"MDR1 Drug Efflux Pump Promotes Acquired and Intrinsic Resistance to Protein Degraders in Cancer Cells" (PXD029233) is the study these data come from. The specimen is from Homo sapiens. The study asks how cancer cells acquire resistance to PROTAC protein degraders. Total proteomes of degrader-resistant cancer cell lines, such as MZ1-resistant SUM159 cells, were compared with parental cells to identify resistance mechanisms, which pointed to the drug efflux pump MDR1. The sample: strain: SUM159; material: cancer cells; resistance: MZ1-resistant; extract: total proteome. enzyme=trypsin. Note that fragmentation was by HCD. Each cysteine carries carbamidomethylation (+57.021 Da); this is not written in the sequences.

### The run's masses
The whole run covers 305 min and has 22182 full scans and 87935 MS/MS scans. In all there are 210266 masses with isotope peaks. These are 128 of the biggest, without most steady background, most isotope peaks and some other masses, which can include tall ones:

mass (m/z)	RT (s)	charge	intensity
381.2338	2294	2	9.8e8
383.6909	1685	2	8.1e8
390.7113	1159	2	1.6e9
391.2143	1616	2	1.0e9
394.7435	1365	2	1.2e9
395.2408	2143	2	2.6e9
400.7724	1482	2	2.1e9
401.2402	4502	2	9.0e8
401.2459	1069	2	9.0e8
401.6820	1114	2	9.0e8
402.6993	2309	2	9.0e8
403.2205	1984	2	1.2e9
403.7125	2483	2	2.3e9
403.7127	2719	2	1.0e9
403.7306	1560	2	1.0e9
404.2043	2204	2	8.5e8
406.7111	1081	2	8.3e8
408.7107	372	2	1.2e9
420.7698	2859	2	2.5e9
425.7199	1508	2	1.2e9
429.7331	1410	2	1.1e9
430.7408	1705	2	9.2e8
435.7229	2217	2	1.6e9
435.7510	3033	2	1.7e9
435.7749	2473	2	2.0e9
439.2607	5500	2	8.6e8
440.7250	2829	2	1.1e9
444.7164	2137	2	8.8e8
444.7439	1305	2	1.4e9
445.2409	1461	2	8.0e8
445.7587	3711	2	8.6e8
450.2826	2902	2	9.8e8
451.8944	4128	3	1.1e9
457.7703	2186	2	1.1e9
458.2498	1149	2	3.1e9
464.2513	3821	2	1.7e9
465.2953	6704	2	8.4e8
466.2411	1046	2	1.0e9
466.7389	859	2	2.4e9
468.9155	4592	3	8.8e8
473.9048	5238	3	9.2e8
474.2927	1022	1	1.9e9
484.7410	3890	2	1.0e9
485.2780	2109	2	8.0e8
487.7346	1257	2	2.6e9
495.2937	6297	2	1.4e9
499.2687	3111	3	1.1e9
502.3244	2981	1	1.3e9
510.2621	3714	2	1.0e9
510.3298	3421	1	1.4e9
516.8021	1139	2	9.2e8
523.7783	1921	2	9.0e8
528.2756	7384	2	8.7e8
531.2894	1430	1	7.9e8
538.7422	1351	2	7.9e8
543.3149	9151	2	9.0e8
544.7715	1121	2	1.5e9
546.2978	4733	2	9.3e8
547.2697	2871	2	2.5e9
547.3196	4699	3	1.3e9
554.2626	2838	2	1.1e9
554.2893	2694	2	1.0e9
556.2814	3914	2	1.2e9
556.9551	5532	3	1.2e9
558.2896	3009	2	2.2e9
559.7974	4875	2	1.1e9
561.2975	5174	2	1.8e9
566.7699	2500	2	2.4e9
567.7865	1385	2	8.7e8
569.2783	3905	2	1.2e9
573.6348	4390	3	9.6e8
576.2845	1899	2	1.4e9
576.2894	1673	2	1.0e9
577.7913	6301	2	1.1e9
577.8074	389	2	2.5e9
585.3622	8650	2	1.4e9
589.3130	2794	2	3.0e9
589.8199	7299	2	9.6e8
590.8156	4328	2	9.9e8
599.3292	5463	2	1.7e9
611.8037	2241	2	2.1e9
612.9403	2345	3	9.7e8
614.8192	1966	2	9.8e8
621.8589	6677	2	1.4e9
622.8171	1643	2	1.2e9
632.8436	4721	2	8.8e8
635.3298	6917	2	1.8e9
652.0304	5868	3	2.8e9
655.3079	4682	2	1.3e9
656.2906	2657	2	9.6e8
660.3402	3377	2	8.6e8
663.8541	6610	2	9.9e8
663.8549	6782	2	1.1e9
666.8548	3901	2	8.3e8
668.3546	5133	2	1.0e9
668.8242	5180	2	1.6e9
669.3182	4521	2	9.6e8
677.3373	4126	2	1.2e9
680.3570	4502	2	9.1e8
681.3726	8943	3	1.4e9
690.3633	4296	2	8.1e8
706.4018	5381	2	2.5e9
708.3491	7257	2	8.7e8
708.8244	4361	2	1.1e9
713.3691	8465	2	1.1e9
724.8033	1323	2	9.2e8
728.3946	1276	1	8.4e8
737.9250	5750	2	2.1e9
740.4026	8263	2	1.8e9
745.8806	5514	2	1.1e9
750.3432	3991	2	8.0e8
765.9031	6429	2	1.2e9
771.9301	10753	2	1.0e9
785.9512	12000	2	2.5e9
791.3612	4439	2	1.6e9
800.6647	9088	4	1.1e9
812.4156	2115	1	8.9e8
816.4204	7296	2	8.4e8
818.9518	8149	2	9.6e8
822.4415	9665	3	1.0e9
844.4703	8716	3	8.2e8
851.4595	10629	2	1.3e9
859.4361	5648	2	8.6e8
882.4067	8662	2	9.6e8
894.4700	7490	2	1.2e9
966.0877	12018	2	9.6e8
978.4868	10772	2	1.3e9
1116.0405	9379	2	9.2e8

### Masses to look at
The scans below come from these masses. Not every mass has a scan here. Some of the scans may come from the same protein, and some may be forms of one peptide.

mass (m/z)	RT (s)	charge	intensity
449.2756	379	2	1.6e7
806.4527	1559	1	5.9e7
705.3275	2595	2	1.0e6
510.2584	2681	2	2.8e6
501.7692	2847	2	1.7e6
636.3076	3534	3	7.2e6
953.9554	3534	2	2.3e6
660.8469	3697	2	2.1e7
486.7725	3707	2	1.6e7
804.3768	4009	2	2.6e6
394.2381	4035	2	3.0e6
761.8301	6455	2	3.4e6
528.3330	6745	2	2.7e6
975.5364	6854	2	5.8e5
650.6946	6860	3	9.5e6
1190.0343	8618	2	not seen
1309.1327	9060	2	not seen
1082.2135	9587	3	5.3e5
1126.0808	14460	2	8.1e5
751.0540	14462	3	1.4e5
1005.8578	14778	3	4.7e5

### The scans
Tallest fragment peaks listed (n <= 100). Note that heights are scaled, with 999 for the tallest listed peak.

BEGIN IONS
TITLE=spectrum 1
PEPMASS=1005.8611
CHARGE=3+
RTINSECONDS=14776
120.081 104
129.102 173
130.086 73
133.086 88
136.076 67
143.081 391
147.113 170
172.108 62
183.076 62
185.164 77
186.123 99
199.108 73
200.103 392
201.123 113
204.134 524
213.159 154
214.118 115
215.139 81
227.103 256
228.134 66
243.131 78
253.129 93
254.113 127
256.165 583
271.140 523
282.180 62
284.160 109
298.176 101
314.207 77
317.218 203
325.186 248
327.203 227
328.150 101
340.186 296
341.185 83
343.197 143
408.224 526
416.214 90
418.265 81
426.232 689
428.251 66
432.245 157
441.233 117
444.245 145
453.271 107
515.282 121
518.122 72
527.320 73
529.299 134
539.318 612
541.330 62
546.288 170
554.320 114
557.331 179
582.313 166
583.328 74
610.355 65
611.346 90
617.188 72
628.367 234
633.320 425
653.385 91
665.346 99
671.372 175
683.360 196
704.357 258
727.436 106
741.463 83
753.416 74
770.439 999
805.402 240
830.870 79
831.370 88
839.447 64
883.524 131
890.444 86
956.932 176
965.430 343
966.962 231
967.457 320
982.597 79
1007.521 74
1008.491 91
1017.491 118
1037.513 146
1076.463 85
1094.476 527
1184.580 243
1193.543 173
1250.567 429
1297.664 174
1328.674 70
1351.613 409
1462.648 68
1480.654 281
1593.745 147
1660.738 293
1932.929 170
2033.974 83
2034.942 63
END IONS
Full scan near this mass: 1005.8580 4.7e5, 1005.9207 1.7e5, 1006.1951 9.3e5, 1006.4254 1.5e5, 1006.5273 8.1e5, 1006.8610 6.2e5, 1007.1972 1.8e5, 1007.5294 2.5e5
Plausible peptides: {"[Carbamyl]-VLSTLNVLVTPELLETGVECTASNDLGK": 0.90}
Marked peaks:
129.102 y1-H2O
130.086 y1-NH3
143.081 b1
147.113 y1
185.164 int VL-CO
186.123 y2-H2O
199.108 int TP
201.123 int LS
204.134 y2
213.159 int VL
214.118 int NV
215.139 int TL
227.103 int PE
228.134 int LN
256.165 b2
298.176 int VTP
314.207 int LVT
317.218 y3
325.186 b3-H2O
327.203 int LNV
328.150 int TPE
340.186 int PEL
343.197 b3
416.214 int STLN
426.232 b4-H2O
428.251 int TLNV
432.245 y4
441.233 int TPEL
444.245 b4
453.271 int PELL
539.318 b5-H2O
546.288 y5
557.331 b5
582.313 int PELLE
633.320 y6
671.372 b6
683.360 int PELLET
704.357 y7
753.416 b7-NH3
770.439 b7
805.402 y8
883.524 b8
965.430 y9
966.962 y18²⁺
967.457 y18²⁺ M+1
982.597 b9
1008.491 y19-H2O²⁺
1017.491 y19²⁺
1076.463 y10-H2O
1094.476 y10
1193.543 y11
1250.567 y12
1328.674 y25-NH3²⁺
1351.613 y13
1462.648 y14-H2O
1480.654 y14
1593.745 y15
1932.929 y18
2033.974 y19

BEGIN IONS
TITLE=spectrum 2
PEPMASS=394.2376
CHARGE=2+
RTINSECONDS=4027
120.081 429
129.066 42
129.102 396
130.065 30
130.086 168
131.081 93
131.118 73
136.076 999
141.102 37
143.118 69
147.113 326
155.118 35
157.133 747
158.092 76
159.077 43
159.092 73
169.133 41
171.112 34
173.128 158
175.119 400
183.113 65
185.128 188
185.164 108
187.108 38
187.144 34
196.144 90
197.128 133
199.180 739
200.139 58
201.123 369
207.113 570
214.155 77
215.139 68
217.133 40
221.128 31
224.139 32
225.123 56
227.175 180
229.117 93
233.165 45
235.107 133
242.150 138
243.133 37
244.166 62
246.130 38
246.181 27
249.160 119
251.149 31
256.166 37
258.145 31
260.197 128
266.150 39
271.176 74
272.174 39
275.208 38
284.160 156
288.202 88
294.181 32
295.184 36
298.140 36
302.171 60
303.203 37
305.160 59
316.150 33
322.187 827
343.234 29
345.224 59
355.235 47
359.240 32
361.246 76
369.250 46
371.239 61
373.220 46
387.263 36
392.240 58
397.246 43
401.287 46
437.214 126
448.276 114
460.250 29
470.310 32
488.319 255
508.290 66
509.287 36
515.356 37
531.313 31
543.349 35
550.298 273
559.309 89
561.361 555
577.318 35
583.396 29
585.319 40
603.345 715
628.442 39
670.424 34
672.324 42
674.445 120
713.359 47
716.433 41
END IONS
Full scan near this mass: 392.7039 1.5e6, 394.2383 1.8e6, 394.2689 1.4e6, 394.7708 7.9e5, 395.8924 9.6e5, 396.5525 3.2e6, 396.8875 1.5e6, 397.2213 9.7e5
Plausible peptides: {"ALDSILR": 0.85, "something unlisted": 0.15}
Marked peaks:
157.133 a2
158.092 y1-NH3
175.119 y1
185.128 b2
271.176 y2-NH3
288.202 y2
298.140 int LDS-H2O
316.150 int LDS
401.287 y3
470.310 y4-H2O
488.319 y4
603.345 y5
716.433 y6

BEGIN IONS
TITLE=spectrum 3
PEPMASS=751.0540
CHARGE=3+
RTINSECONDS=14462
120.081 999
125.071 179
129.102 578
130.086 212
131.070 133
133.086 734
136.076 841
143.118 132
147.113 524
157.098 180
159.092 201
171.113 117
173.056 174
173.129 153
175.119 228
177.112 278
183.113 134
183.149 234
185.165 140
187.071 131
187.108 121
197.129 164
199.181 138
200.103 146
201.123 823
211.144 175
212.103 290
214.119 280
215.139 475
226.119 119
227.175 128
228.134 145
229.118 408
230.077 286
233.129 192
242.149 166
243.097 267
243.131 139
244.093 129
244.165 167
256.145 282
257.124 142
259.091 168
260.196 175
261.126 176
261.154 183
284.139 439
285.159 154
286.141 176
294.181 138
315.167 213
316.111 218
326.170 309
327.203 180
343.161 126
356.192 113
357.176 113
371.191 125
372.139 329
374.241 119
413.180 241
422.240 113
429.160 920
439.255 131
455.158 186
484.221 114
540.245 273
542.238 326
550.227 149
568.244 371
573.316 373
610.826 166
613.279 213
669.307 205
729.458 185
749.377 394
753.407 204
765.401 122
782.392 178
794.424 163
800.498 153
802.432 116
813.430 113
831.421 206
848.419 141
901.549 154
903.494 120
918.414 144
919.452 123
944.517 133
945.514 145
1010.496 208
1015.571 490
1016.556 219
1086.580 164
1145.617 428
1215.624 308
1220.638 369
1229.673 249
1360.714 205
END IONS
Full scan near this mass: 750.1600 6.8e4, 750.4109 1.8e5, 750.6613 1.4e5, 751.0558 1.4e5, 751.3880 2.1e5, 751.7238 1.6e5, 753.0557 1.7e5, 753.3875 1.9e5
Plausible peptides: {"DLFGEVDAALPLDILTYEEK": 0.90}
Marked peaks:
120.081 F immonium
129.102 y1-H2O
130.086 y1-NH3
136.076 Y immonium
147.113 y1
201.123 a2
229.118 b2
286.141 int GEV
326.170 int PLD
357.176 int VDAA
371.191 int DAAL
439.255 int LPLD
610.826 y10²⁺
669.307 y5
782.392 y6
918.414 b9
1010.496 y8
1220.638 y10

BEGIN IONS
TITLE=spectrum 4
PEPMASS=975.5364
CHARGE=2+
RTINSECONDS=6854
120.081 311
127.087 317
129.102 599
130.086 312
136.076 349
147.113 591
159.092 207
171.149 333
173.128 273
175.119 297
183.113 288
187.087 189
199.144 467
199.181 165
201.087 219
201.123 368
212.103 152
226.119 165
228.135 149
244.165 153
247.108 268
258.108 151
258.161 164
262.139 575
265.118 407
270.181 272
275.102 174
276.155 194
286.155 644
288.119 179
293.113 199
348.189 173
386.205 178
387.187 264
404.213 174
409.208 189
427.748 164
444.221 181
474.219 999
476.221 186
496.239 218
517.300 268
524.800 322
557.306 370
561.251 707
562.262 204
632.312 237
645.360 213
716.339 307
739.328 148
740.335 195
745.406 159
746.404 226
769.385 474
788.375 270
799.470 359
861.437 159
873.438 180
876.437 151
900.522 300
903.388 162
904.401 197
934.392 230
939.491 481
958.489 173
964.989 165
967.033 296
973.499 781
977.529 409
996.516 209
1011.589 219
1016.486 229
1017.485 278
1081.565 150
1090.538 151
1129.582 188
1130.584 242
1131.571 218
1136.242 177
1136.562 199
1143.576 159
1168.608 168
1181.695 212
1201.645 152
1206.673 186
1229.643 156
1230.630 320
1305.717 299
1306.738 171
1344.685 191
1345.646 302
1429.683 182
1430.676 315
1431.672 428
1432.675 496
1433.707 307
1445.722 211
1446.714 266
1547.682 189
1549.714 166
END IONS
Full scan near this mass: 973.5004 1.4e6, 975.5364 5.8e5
Plausible peptides: {"RSAELPDAVGPIVQLQEK": 0.99}
Marked peaks:
129.102 y1-H2O
130.086 y1-NH3
147.113 y1
276.155 y2
386.205 y3-H2O
387.187 y3-NH3
404.213 y3
444.221 b4
517.300 y4
557.306 b5
645.360 y5
745.406 y14-NH3²⁺
769.385 b7
939.491 b9
967.033 prec-NH3²⁺
996.516 b10
1011.589 y9
1181.695 y11
1305.717 b13

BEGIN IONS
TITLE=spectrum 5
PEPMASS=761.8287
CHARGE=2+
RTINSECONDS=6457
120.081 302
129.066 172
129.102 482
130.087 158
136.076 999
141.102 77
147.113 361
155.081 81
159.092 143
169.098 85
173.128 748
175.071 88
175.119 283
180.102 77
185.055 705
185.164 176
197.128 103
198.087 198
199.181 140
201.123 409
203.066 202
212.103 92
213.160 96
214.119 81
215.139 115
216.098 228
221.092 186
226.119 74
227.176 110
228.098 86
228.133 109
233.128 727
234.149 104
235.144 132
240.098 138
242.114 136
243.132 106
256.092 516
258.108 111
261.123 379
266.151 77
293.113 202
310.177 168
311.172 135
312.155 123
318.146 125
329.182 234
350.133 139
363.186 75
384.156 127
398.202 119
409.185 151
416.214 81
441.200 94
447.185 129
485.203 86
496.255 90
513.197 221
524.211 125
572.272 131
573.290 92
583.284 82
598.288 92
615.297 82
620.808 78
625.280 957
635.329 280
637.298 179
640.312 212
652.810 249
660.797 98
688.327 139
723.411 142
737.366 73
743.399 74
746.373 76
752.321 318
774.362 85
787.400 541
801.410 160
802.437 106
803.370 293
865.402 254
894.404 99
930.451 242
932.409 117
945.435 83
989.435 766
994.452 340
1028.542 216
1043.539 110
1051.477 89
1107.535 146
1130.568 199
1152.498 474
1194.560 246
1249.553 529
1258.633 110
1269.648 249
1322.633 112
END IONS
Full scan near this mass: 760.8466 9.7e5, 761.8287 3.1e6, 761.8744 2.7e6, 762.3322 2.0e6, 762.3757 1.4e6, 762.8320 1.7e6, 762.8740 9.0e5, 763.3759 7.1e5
Plausible peptides: {"DSAPYGEYGSWYK": 0.99}
Marked peaks:
129.102 y1-H2O
130.087 y1-NH3
136.076 Y immonium
147.113 y1
159.092 W immonium
175.071 a2
185.055 b2-H2O
203.066 b2
256.092 b3-H2O
310.177 y2
318.146 int PYG
350.133 int YGE
447.185 int PYGE
496.255 y3
513.197 int YGEY
583.284 y4
625.280 y10²⁺
640.312 y5
660.797 y11²⁺
803.370 y6
932.409 y7
989.435 y8
1152.498 y9
1249.553 y10

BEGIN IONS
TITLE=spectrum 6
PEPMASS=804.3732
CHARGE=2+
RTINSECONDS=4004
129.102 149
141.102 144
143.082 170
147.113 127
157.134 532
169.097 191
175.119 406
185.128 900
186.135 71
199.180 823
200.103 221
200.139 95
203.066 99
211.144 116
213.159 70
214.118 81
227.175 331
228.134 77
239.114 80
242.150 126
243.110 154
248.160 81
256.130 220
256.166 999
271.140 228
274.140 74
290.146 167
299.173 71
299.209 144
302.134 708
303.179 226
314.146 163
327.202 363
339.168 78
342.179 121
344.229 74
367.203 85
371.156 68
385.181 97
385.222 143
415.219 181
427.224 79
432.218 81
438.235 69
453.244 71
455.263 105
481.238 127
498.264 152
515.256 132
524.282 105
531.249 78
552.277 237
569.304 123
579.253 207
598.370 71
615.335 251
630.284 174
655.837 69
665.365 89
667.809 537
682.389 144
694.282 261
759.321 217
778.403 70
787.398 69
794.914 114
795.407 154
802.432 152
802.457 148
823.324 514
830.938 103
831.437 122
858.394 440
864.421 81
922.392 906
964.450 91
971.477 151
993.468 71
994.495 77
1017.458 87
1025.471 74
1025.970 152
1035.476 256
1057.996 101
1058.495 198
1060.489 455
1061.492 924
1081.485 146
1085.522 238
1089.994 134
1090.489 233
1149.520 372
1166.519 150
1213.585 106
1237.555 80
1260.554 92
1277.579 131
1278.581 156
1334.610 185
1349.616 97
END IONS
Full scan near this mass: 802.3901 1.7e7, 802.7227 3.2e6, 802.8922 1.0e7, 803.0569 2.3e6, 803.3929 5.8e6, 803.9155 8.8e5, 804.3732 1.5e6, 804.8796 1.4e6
Plausible peptides: {"SSVPASDDAYPEIEK": 0.99}
Marked peaks:
129.102 y1-H2O
147.113 y1
256.130 b3-H2O
274.140 b3
531.249 y9-H2O²⁺
615.335 y5
667.809 y12²⁺
759.321 b8
778.403 y6
1166.519 y10
1237.555 y11
1334.610 y12

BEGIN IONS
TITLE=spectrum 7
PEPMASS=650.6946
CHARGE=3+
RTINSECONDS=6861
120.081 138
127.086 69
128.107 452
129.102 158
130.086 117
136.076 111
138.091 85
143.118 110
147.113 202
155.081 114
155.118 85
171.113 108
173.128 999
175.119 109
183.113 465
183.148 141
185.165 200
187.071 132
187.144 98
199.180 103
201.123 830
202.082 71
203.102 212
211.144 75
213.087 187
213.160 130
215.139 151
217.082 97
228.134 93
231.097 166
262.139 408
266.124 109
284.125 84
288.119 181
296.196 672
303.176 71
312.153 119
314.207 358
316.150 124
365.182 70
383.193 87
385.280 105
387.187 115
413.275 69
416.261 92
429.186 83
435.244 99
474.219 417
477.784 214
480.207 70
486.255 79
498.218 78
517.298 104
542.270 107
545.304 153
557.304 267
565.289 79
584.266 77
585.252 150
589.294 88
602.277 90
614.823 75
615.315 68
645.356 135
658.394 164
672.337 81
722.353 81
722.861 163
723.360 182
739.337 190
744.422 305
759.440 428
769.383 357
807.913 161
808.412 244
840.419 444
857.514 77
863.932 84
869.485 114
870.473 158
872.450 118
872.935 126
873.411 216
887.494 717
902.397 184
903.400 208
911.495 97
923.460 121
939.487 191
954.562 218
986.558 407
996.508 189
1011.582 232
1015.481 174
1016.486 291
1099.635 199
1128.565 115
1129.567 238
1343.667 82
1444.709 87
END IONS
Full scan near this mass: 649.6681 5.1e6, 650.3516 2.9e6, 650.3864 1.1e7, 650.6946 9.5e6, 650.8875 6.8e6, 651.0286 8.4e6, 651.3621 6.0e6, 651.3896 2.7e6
The same neutral mass as scan 4, in a different charge state and at about the same time. Recurring here: that scan's b5, b7, b9, b10, y1, y4, y5 and y9.
Plausible peptides: {"RSAELPDAVGPIVQLQEK": 0.99}
Marked peaks:
129.102 y1-H2O
130.086 y1-NH3
147.113 y1
387.187 y3-NH3
477.784 y8²⁺
517.298 y4
557.304 b5
645.356 y5
744.422 y6
769.383 b7
840.419 b8
857.514 y7
911.495 a9
939.487 b9
954.562 y8
996.508 b10
1011.582 y9

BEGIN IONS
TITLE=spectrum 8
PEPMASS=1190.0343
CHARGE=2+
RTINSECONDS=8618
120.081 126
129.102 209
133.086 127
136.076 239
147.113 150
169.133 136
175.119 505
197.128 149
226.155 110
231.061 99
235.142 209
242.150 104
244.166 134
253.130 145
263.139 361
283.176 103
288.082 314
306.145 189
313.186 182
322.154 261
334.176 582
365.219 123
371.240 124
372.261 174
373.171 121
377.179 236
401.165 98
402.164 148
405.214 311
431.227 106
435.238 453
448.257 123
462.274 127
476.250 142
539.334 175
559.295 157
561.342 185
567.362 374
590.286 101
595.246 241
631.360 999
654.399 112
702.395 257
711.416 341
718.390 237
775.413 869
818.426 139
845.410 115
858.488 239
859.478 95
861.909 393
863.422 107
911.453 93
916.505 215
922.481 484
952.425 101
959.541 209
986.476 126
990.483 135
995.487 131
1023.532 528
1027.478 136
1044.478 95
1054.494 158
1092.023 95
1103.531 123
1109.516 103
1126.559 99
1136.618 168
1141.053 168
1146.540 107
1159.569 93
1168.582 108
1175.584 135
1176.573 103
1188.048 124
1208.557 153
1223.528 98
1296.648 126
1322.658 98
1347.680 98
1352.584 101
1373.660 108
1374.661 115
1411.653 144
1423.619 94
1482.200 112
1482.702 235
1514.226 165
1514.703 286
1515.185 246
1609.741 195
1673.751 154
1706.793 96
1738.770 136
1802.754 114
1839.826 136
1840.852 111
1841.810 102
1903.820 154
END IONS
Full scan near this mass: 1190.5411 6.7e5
Plausible peptides: {"VYAAATEDM[Oxidation]DCLTFGSPVLM[Oxidation]R": 0.99}
Marked peaks:
120.081 F immonium
136.076 Y immonium
175.119 y1
235.142 a2
263.139 b2
306.145 int YAA
322.154 y2
334.176 b3
371.240 y3-CH4SO
373.171 int AATE
377.179 int YAAA
405.214 b4
435.238 y3
448.257 a5
476.250 b5
567.362 y5-CH4SO
631.360 y5
711.416 y7-CH4SO
718.390 y6
775.413 y7
858.488 y8-CH4SO
922.481 y8
952.425 y16²⁺
1023.532 y9
1136.618 y10
1296.648 y11
1347.680 y12-CH4SO
1609.741 y14-CH4SO
1738.770 y15-CH4SO
1839.826 y16-CH4SO
1903.820 y16

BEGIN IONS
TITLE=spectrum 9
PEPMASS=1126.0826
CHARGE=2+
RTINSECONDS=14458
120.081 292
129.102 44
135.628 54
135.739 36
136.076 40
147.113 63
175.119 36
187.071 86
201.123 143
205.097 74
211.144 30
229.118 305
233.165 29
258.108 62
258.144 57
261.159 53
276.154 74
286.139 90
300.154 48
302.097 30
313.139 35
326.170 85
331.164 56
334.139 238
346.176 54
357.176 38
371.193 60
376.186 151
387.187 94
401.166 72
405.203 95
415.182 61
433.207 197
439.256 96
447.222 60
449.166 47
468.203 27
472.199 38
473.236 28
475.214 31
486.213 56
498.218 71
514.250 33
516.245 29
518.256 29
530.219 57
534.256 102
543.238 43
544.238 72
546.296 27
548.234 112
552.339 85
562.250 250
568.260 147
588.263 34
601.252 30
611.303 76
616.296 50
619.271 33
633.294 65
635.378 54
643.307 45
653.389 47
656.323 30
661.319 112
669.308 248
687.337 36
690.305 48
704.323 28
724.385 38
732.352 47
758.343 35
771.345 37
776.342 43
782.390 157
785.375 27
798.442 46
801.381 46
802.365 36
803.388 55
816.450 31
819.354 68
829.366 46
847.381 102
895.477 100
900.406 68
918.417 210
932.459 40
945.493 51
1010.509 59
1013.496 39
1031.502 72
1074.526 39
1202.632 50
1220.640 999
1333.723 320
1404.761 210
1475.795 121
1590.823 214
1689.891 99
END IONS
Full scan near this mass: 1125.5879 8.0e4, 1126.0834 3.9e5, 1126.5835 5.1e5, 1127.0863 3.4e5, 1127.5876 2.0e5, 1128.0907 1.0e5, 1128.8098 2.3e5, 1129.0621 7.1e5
The same neutral mass as scan 3, in a different charge state and at about the same time. Recurring here: scan 3's b2, b9, y1, y5, y6, y8 and y10.
Plausible peptides: {"DLFGEVDAALPLDILTYEEK": 0.90}
Marked peaks:
120.081 F immonium
129.102 y1-H2O
136.076 Y immonium
147.113 y1
187.071 int GE
201.123 a2
205.097 int FG
211.144 int LP
229.118 b2
233.165 int LF-CO
258.108 int DAA
258.144 y2-H2O
261.159 int LF
276.154 y2
286.139 int GEV
326.170 int PLD
334.139 int FGE
357.176 int VDAA
371.193 int DAAL
376.186 b3
387.187 y3-H2O
401.166 int GEVD
415.182 int EVDA
433.207 b4
439.256 int LPLD
447.222 int LFGE
534.256 a5
544.238 b5-H2O
552.339 int PLDIL
562.250 b5
568.260 y4
643.307 b6-H2O
653.389 int PLDILT
661.319 b6
669.308 y5
776.342 b7
782.390 y6
829.366 b8-H2O
847.381 b8
895.477 y7
900.406 b9-H2O
918.417 b9
1010.509 y8
1013.496 b10-H2O
1031.502 b10
1202.632 y10-H2O
1220.640 y10
1333.723 y11
1404.761 y12
1475.795 y13
1590.823 y14
1689.891 y15

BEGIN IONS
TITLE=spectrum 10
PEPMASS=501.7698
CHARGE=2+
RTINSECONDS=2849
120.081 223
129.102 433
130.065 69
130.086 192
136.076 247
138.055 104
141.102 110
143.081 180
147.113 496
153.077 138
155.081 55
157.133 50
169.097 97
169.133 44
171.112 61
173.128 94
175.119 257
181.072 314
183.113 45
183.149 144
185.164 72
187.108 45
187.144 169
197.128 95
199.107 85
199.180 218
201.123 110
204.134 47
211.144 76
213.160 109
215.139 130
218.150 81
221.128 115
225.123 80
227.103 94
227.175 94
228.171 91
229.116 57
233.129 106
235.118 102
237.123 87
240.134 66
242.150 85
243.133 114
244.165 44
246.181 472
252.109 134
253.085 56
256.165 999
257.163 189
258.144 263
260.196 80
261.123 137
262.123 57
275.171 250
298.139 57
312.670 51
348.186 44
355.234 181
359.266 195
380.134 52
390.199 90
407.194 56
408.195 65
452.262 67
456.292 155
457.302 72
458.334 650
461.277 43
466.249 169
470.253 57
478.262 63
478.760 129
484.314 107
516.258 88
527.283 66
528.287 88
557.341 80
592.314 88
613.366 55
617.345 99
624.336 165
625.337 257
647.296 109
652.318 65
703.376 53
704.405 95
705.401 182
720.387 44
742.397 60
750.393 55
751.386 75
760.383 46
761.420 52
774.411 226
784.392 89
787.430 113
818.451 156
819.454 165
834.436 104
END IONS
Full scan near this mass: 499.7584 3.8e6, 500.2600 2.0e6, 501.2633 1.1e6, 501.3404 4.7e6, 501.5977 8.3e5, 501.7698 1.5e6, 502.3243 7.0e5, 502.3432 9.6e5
Plausible peptides: {"APEIMLNSK": 0.90}
Marked peaks:
129.102 y1-H2O
130.086 y1-NH3
141.102 a2
147.113 y1
169.097 b2
298.139 b3
348.186 y3
461.277 y4
466.249 y8²⁺
592.314 y5
705.401 y6
751.386 b7-H2O
834.436 y7

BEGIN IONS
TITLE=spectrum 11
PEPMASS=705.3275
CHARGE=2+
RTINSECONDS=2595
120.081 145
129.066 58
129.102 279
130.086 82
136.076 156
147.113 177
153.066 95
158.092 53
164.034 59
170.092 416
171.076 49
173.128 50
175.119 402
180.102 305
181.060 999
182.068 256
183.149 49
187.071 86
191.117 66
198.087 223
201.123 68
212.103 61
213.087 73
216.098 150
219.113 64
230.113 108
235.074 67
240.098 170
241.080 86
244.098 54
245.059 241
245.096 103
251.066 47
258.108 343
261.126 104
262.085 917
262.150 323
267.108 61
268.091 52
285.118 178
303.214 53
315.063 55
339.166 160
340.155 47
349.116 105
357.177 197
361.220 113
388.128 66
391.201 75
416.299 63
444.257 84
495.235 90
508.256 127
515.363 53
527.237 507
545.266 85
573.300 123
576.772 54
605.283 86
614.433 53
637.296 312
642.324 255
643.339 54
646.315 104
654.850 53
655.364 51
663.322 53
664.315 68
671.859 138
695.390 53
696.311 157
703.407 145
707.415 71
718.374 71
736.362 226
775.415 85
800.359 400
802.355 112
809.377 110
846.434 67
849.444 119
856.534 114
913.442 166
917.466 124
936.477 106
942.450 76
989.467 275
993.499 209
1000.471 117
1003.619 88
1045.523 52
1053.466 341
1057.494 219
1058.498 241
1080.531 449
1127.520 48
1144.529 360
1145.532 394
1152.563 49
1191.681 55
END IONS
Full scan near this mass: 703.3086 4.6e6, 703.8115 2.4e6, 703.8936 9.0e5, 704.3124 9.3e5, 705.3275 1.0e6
Plausible peptides: {"QEVPM[Oxidation]YTGPESR": 0.90}
Marked peaks:
136.076 Y immonium
158.092 y1-NH3
175.119 y1
230.113 a2
240.098 b2-H2O
241.080 b2-NH3
258.108 b2
262.150 y2
339.166 b3-H2O
357.177 b3
495.235 y9-CH4SO²⁺
527.237 y9²⁺
545.266 y5
576.772 y10²⁺
646.315 y6
696.311 prec-H2O²⁺
809.377 y7
989.467 y9-CH4SO
1053.466 y9

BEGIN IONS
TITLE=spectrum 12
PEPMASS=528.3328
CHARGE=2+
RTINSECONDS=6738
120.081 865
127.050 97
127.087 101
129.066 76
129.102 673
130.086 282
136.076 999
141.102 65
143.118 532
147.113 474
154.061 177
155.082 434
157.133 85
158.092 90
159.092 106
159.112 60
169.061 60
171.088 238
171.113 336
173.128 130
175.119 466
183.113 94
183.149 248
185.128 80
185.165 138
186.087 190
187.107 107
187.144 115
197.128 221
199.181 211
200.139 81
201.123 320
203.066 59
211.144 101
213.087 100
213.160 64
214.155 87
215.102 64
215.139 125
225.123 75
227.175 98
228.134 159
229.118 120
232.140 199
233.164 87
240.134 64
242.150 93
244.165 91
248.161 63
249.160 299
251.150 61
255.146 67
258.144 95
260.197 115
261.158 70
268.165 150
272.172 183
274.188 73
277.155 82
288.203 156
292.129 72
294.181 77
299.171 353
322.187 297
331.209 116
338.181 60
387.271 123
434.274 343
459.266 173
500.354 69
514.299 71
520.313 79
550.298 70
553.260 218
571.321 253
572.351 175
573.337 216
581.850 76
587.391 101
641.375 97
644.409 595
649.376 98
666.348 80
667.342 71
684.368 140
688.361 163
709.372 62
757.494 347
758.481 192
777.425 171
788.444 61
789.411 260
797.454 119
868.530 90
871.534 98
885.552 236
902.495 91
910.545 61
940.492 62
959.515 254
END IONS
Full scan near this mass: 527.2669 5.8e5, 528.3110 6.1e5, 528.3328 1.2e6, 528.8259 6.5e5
Plausible peptides: {"AVQLGSLLVR": 0.99}
Marked peaks:
143.118 a2
158.092 y1-NH3
171.113 b2
175.119 y1
240.134 int LGS-H2O
258.144 int LGS
274.188 y2
299.171 b3
387.271 y3
434.274 y8-H2O²⁺
500.354 y4
587.391 y5
644.409 y6
757.494 y7
868.530 y8-NH3
885.552 y8

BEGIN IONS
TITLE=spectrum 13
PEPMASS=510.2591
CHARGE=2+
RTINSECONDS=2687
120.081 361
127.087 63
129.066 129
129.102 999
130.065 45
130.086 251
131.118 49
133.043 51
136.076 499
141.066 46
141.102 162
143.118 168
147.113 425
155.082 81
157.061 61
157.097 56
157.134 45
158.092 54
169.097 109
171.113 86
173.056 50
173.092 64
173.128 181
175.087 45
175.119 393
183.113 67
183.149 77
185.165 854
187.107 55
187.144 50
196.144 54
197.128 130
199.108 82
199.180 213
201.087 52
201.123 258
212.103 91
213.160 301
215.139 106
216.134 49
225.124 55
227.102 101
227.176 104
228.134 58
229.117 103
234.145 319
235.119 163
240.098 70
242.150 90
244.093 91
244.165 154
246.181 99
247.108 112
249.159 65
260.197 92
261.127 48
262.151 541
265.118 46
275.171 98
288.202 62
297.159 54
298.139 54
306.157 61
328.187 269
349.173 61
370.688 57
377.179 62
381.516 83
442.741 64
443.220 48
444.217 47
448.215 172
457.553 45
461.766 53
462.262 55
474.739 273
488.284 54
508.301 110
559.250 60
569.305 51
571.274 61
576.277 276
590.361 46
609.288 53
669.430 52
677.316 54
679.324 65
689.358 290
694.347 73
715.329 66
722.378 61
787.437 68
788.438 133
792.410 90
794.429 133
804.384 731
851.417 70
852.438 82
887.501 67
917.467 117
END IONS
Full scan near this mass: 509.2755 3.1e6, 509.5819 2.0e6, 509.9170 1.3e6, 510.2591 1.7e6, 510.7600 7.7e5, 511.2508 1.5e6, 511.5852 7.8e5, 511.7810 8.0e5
Against scan 10, the neutral mass is about 16.98 Da heavier. The peaks in common include that scan's b2, b3 and y1. Shifted by that mass, divided by the ion's charge: that scan's y5 to 609.288, y6 to 722.378, y7 to 851.417, y8²⁺ to 474.739.
Plausible peptides: {"APEIM[Oxidation]LN[Deamidated]SK": 0.90}
Marked peaks:
129.102 y1-H2O
130.086 y1-NH3
141.102 a2
147.113 y1
169.097 b2
216.134 y2-H2O
234.145 y2
298.139 b3
349.173 y3
442.741 y8-CH4SO²⁺
462.262 y4
474.739 y8²⁺
609.288 y5
722.378 y6
851.417 y7

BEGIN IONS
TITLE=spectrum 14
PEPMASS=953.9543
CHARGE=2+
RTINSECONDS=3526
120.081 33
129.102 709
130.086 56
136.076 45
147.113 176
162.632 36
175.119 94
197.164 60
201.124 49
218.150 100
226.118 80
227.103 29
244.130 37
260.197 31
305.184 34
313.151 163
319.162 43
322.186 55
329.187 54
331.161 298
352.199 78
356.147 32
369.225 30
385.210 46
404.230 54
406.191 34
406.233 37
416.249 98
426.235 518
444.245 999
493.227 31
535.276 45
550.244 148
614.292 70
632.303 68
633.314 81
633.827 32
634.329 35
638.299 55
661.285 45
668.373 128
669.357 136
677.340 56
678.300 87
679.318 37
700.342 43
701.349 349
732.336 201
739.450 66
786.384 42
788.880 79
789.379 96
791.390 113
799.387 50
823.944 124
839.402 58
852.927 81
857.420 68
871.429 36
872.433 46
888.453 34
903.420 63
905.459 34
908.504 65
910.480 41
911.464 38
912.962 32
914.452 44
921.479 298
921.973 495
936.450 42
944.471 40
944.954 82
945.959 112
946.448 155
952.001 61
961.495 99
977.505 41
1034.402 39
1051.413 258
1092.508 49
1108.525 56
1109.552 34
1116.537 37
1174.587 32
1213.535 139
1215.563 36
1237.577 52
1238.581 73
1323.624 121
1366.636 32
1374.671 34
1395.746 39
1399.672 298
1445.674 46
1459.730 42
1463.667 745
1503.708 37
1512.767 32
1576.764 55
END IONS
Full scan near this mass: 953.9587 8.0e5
Plausible peptides: {"SDKLPEEM[Oxidation]GLLQGSSGDK": 0.99}
Marked peaks:
129.102 y1-H2O
130.086 y1-NH3
147.113 y1
227.103 int PE
244.130 y2-H2O
313.151 b3-H2O
319.162 y3
331.161 b3
356.147 int PEE
406.191 y4
416.249 a4
426.235 b4-H2O
444.245 b4
493.227 y5
550.244 y6
661.285 y7-NH3
678.300 y7
700.342 y14-CH4SO²⁺
732.336 y14²⁺
788.880 y15²⁺
789.379 y15²⁺ M+1
791.390 y8
799.387 b7
852.927 y16²⁺
944.471 y10-NH3
944.954 prec-H2O²⁺
961.495 y10
1108.525 y11
1116.537 b10
1237.577 y12
1238.581 y12 M+1
1366.636 y13
1399.672 y14-CH4SO
1445.674 y14-H2O
1463.667 y14
1576.764 y15

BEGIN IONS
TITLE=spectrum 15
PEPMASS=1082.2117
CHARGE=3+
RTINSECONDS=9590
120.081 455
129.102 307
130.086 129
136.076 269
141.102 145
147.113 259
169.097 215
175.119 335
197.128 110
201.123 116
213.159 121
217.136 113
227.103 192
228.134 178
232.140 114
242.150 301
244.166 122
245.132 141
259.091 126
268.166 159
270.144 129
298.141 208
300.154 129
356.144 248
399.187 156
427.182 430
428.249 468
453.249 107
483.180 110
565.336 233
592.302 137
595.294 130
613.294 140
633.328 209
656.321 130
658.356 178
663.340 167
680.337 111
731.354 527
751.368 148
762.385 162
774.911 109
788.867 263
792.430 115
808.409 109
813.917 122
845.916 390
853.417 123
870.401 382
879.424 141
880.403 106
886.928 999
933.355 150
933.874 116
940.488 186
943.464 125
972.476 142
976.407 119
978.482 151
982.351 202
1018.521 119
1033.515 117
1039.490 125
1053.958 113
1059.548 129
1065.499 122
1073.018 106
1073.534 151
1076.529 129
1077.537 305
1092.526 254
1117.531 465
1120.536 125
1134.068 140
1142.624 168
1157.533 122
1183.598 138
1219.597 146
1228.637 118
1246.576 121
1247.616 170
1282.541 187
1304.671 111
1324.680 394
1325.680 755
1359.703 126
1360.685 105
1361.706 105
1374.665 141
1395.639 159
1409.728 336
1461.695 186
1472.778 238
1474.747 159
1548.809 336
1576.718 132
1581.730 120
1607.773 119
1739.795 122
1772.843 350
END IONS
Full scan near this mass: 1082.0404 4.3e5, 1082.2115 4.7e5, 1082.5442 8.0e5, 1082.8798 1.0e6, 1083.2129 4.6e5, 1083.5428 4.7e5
Plausible peptides: {"APEEPNIQVNPLGIPVN[Deamidated]SKEPEEVATCVGR": 0.98}
Marked peaks:
141.102 a2
169.097 b2
175.119 y1
232.140 y2
268.166 int PLG
270.144 a3
298.141 b3
300.154 int EVA
356.144 int PEE
399.187 a4
427.182 b4
656.321 int PVN[Deamidated]SKE
731.354 y13²⁺
751.368 b7
762.385 y7
788.867 y14²⁺
879.424 b8
886.928 y16²⁺
943.464 y17²⁺
978.482 b9
1076.529 prec-NH3³⁺
1092.526 b10
1117.531 y10
1134.068 y21²⁺
1183.598 y22²⁺
1246.576 y11
1247.616 y23²⁺
1359.703 b13
1374.665 y12
1409.728 y26²⁺
1461.695 y13
1472.778 b14
1576.718 y14
1772.843 y16

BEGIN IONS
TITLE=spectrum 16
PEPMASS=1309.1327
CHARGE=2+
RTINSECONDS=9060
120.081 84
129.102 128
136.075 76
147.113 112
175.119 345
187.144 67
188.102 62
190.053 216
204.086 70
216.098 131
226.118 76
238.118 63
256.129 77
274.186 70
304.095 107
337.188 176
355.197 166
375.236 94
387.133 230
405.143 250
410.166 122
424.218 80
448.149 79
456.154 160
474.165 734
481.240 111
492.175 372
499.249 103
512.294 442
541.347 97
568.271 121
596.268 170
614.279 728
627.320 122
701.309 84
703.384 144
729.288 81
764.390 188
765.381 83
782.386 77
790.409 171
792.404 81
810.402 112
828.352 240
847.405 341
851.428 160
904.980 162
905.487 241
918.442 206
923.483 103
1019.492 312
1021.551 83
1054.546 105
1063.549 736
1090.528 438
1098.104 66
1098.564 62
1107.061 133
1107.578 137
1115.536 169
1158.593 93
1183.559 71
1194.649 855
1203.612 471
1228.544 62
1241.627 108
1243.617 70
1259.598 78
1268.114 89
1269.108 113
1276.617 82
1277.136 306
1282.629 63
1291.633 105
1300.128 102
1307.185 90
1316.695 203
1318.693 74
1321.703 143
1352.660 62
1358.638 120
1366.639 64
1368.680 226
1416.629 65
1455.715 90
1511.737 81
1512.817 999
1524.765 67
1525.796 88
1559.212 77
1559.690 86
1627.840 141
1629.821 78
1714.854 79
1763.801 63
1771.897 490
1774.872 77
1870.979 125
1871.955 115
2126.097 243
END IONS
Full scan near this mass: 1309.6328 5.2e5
Plausible peptides: {"[Acetyl]-M[Oxidation]NTSPGTVGSDPVILATAGYDHTVR": 0.99}
Marked peaks:
136.075 Y immonium
175.119 y1
188.102 int NT-CO
190.053 b1
216.098 int NT
238.118 int PGT-H2O
256.129 int PGT
274.186 y2
304.095 b2
355.197 int PGTV
375.236 y3
387.133 b3-H2O
405.143 b3
474.165 b4-H2O
492.175 b4
499.249 int PGTVGS
512.294 y4
627.320 y5
729.288 b7-H2O
828.352 b8-H2O
847.405 y7
918.442 y8
1019.492 y9
1054.546 y21-H2O²⁺
1063.549 y21²⁺
1090.528 y10
1107.061 y22²⁺
1203.612 y11
1277.136 prec-CH4SO²⁺
1300.128 prec-H2O²⁺
1316.695 y12
1512.817 y14
1627.840 y15
1771.897 y17
1870.979 y18
2126.097 y21

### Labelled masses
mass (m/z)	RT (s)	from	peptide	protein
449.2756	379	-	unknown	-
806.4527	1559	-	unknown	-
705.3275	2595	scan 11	QEVPM[Oxidation]YTGPESR	FAM120B
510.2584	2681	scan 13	APEIM[Oxidation]LN[Deamidated]SK	MAPK1 (or a close relative)
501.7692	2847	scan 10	APEIMLNSK	MAPK1 (or a close relative)
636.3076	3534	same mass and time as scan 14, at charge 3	SDKLPEEM[Oxidation]GLLQGSSGDK	MCAM
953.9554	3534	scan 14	SDKLPEEM[Oxidation]GLLQGSSGDK	MCAM
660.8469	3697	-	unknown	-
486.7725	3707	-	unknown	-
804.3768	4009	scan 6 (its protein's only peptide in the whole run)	SSVPASDDAYPEIEK	PTTG1 (or a close relative) (rests on one peptide)
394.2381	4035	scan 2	ALDSILR	FRYL (or a close relative)
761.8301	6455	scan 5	DSAPYGEYGSWYK	KLC2
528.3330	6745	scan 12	AVQLGSLLVR	FAM120B
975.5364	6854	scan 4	RSAELPDAVGPIVQLQEK	QKI
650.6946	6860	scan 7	RSAELPDAVGPIVQLQEK	QKI
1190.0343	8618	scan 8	VYAAATEDM[Oxidation]DCLTFGSPVLM[Oxidation]R	FEN1
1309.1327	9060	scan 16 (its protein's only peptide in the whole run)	[Acetyl]-M[Oxidation]NTSPGTVGSDPVILATAGYDHTVR	MLST8 (rests on one peptide)
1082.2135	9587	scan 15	APEEPNIQVNPLGIPVN[Deamidated]SKEPEEVATCVGR	MCAM
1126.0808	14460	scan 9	DLFGEVDAALPLDILTYEEK	RPP14
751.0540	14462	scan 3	DLFGEVDAALPLDILTYEEK	RPP14
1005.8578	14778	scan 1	[Carbamyl]-VLSTLNVLVTPELLETGVECTASNDLGK	MCAM

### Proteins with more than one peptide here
- Scans 1, 14 and 15: 3 peptides of Cell surface glycoprotein MUC18 (MCAM, P43121). These scans cover residues 135-164, 480-507 and 614-631 of its 646 residues.
- Scans 11 and 12: 2 peptides of Constitutive coactivator of peroxisome proliferator-activated receptor gamma (FAM120B, Q96EK7). These scans cover residues 459-470 and 769-778 of its 910 residues.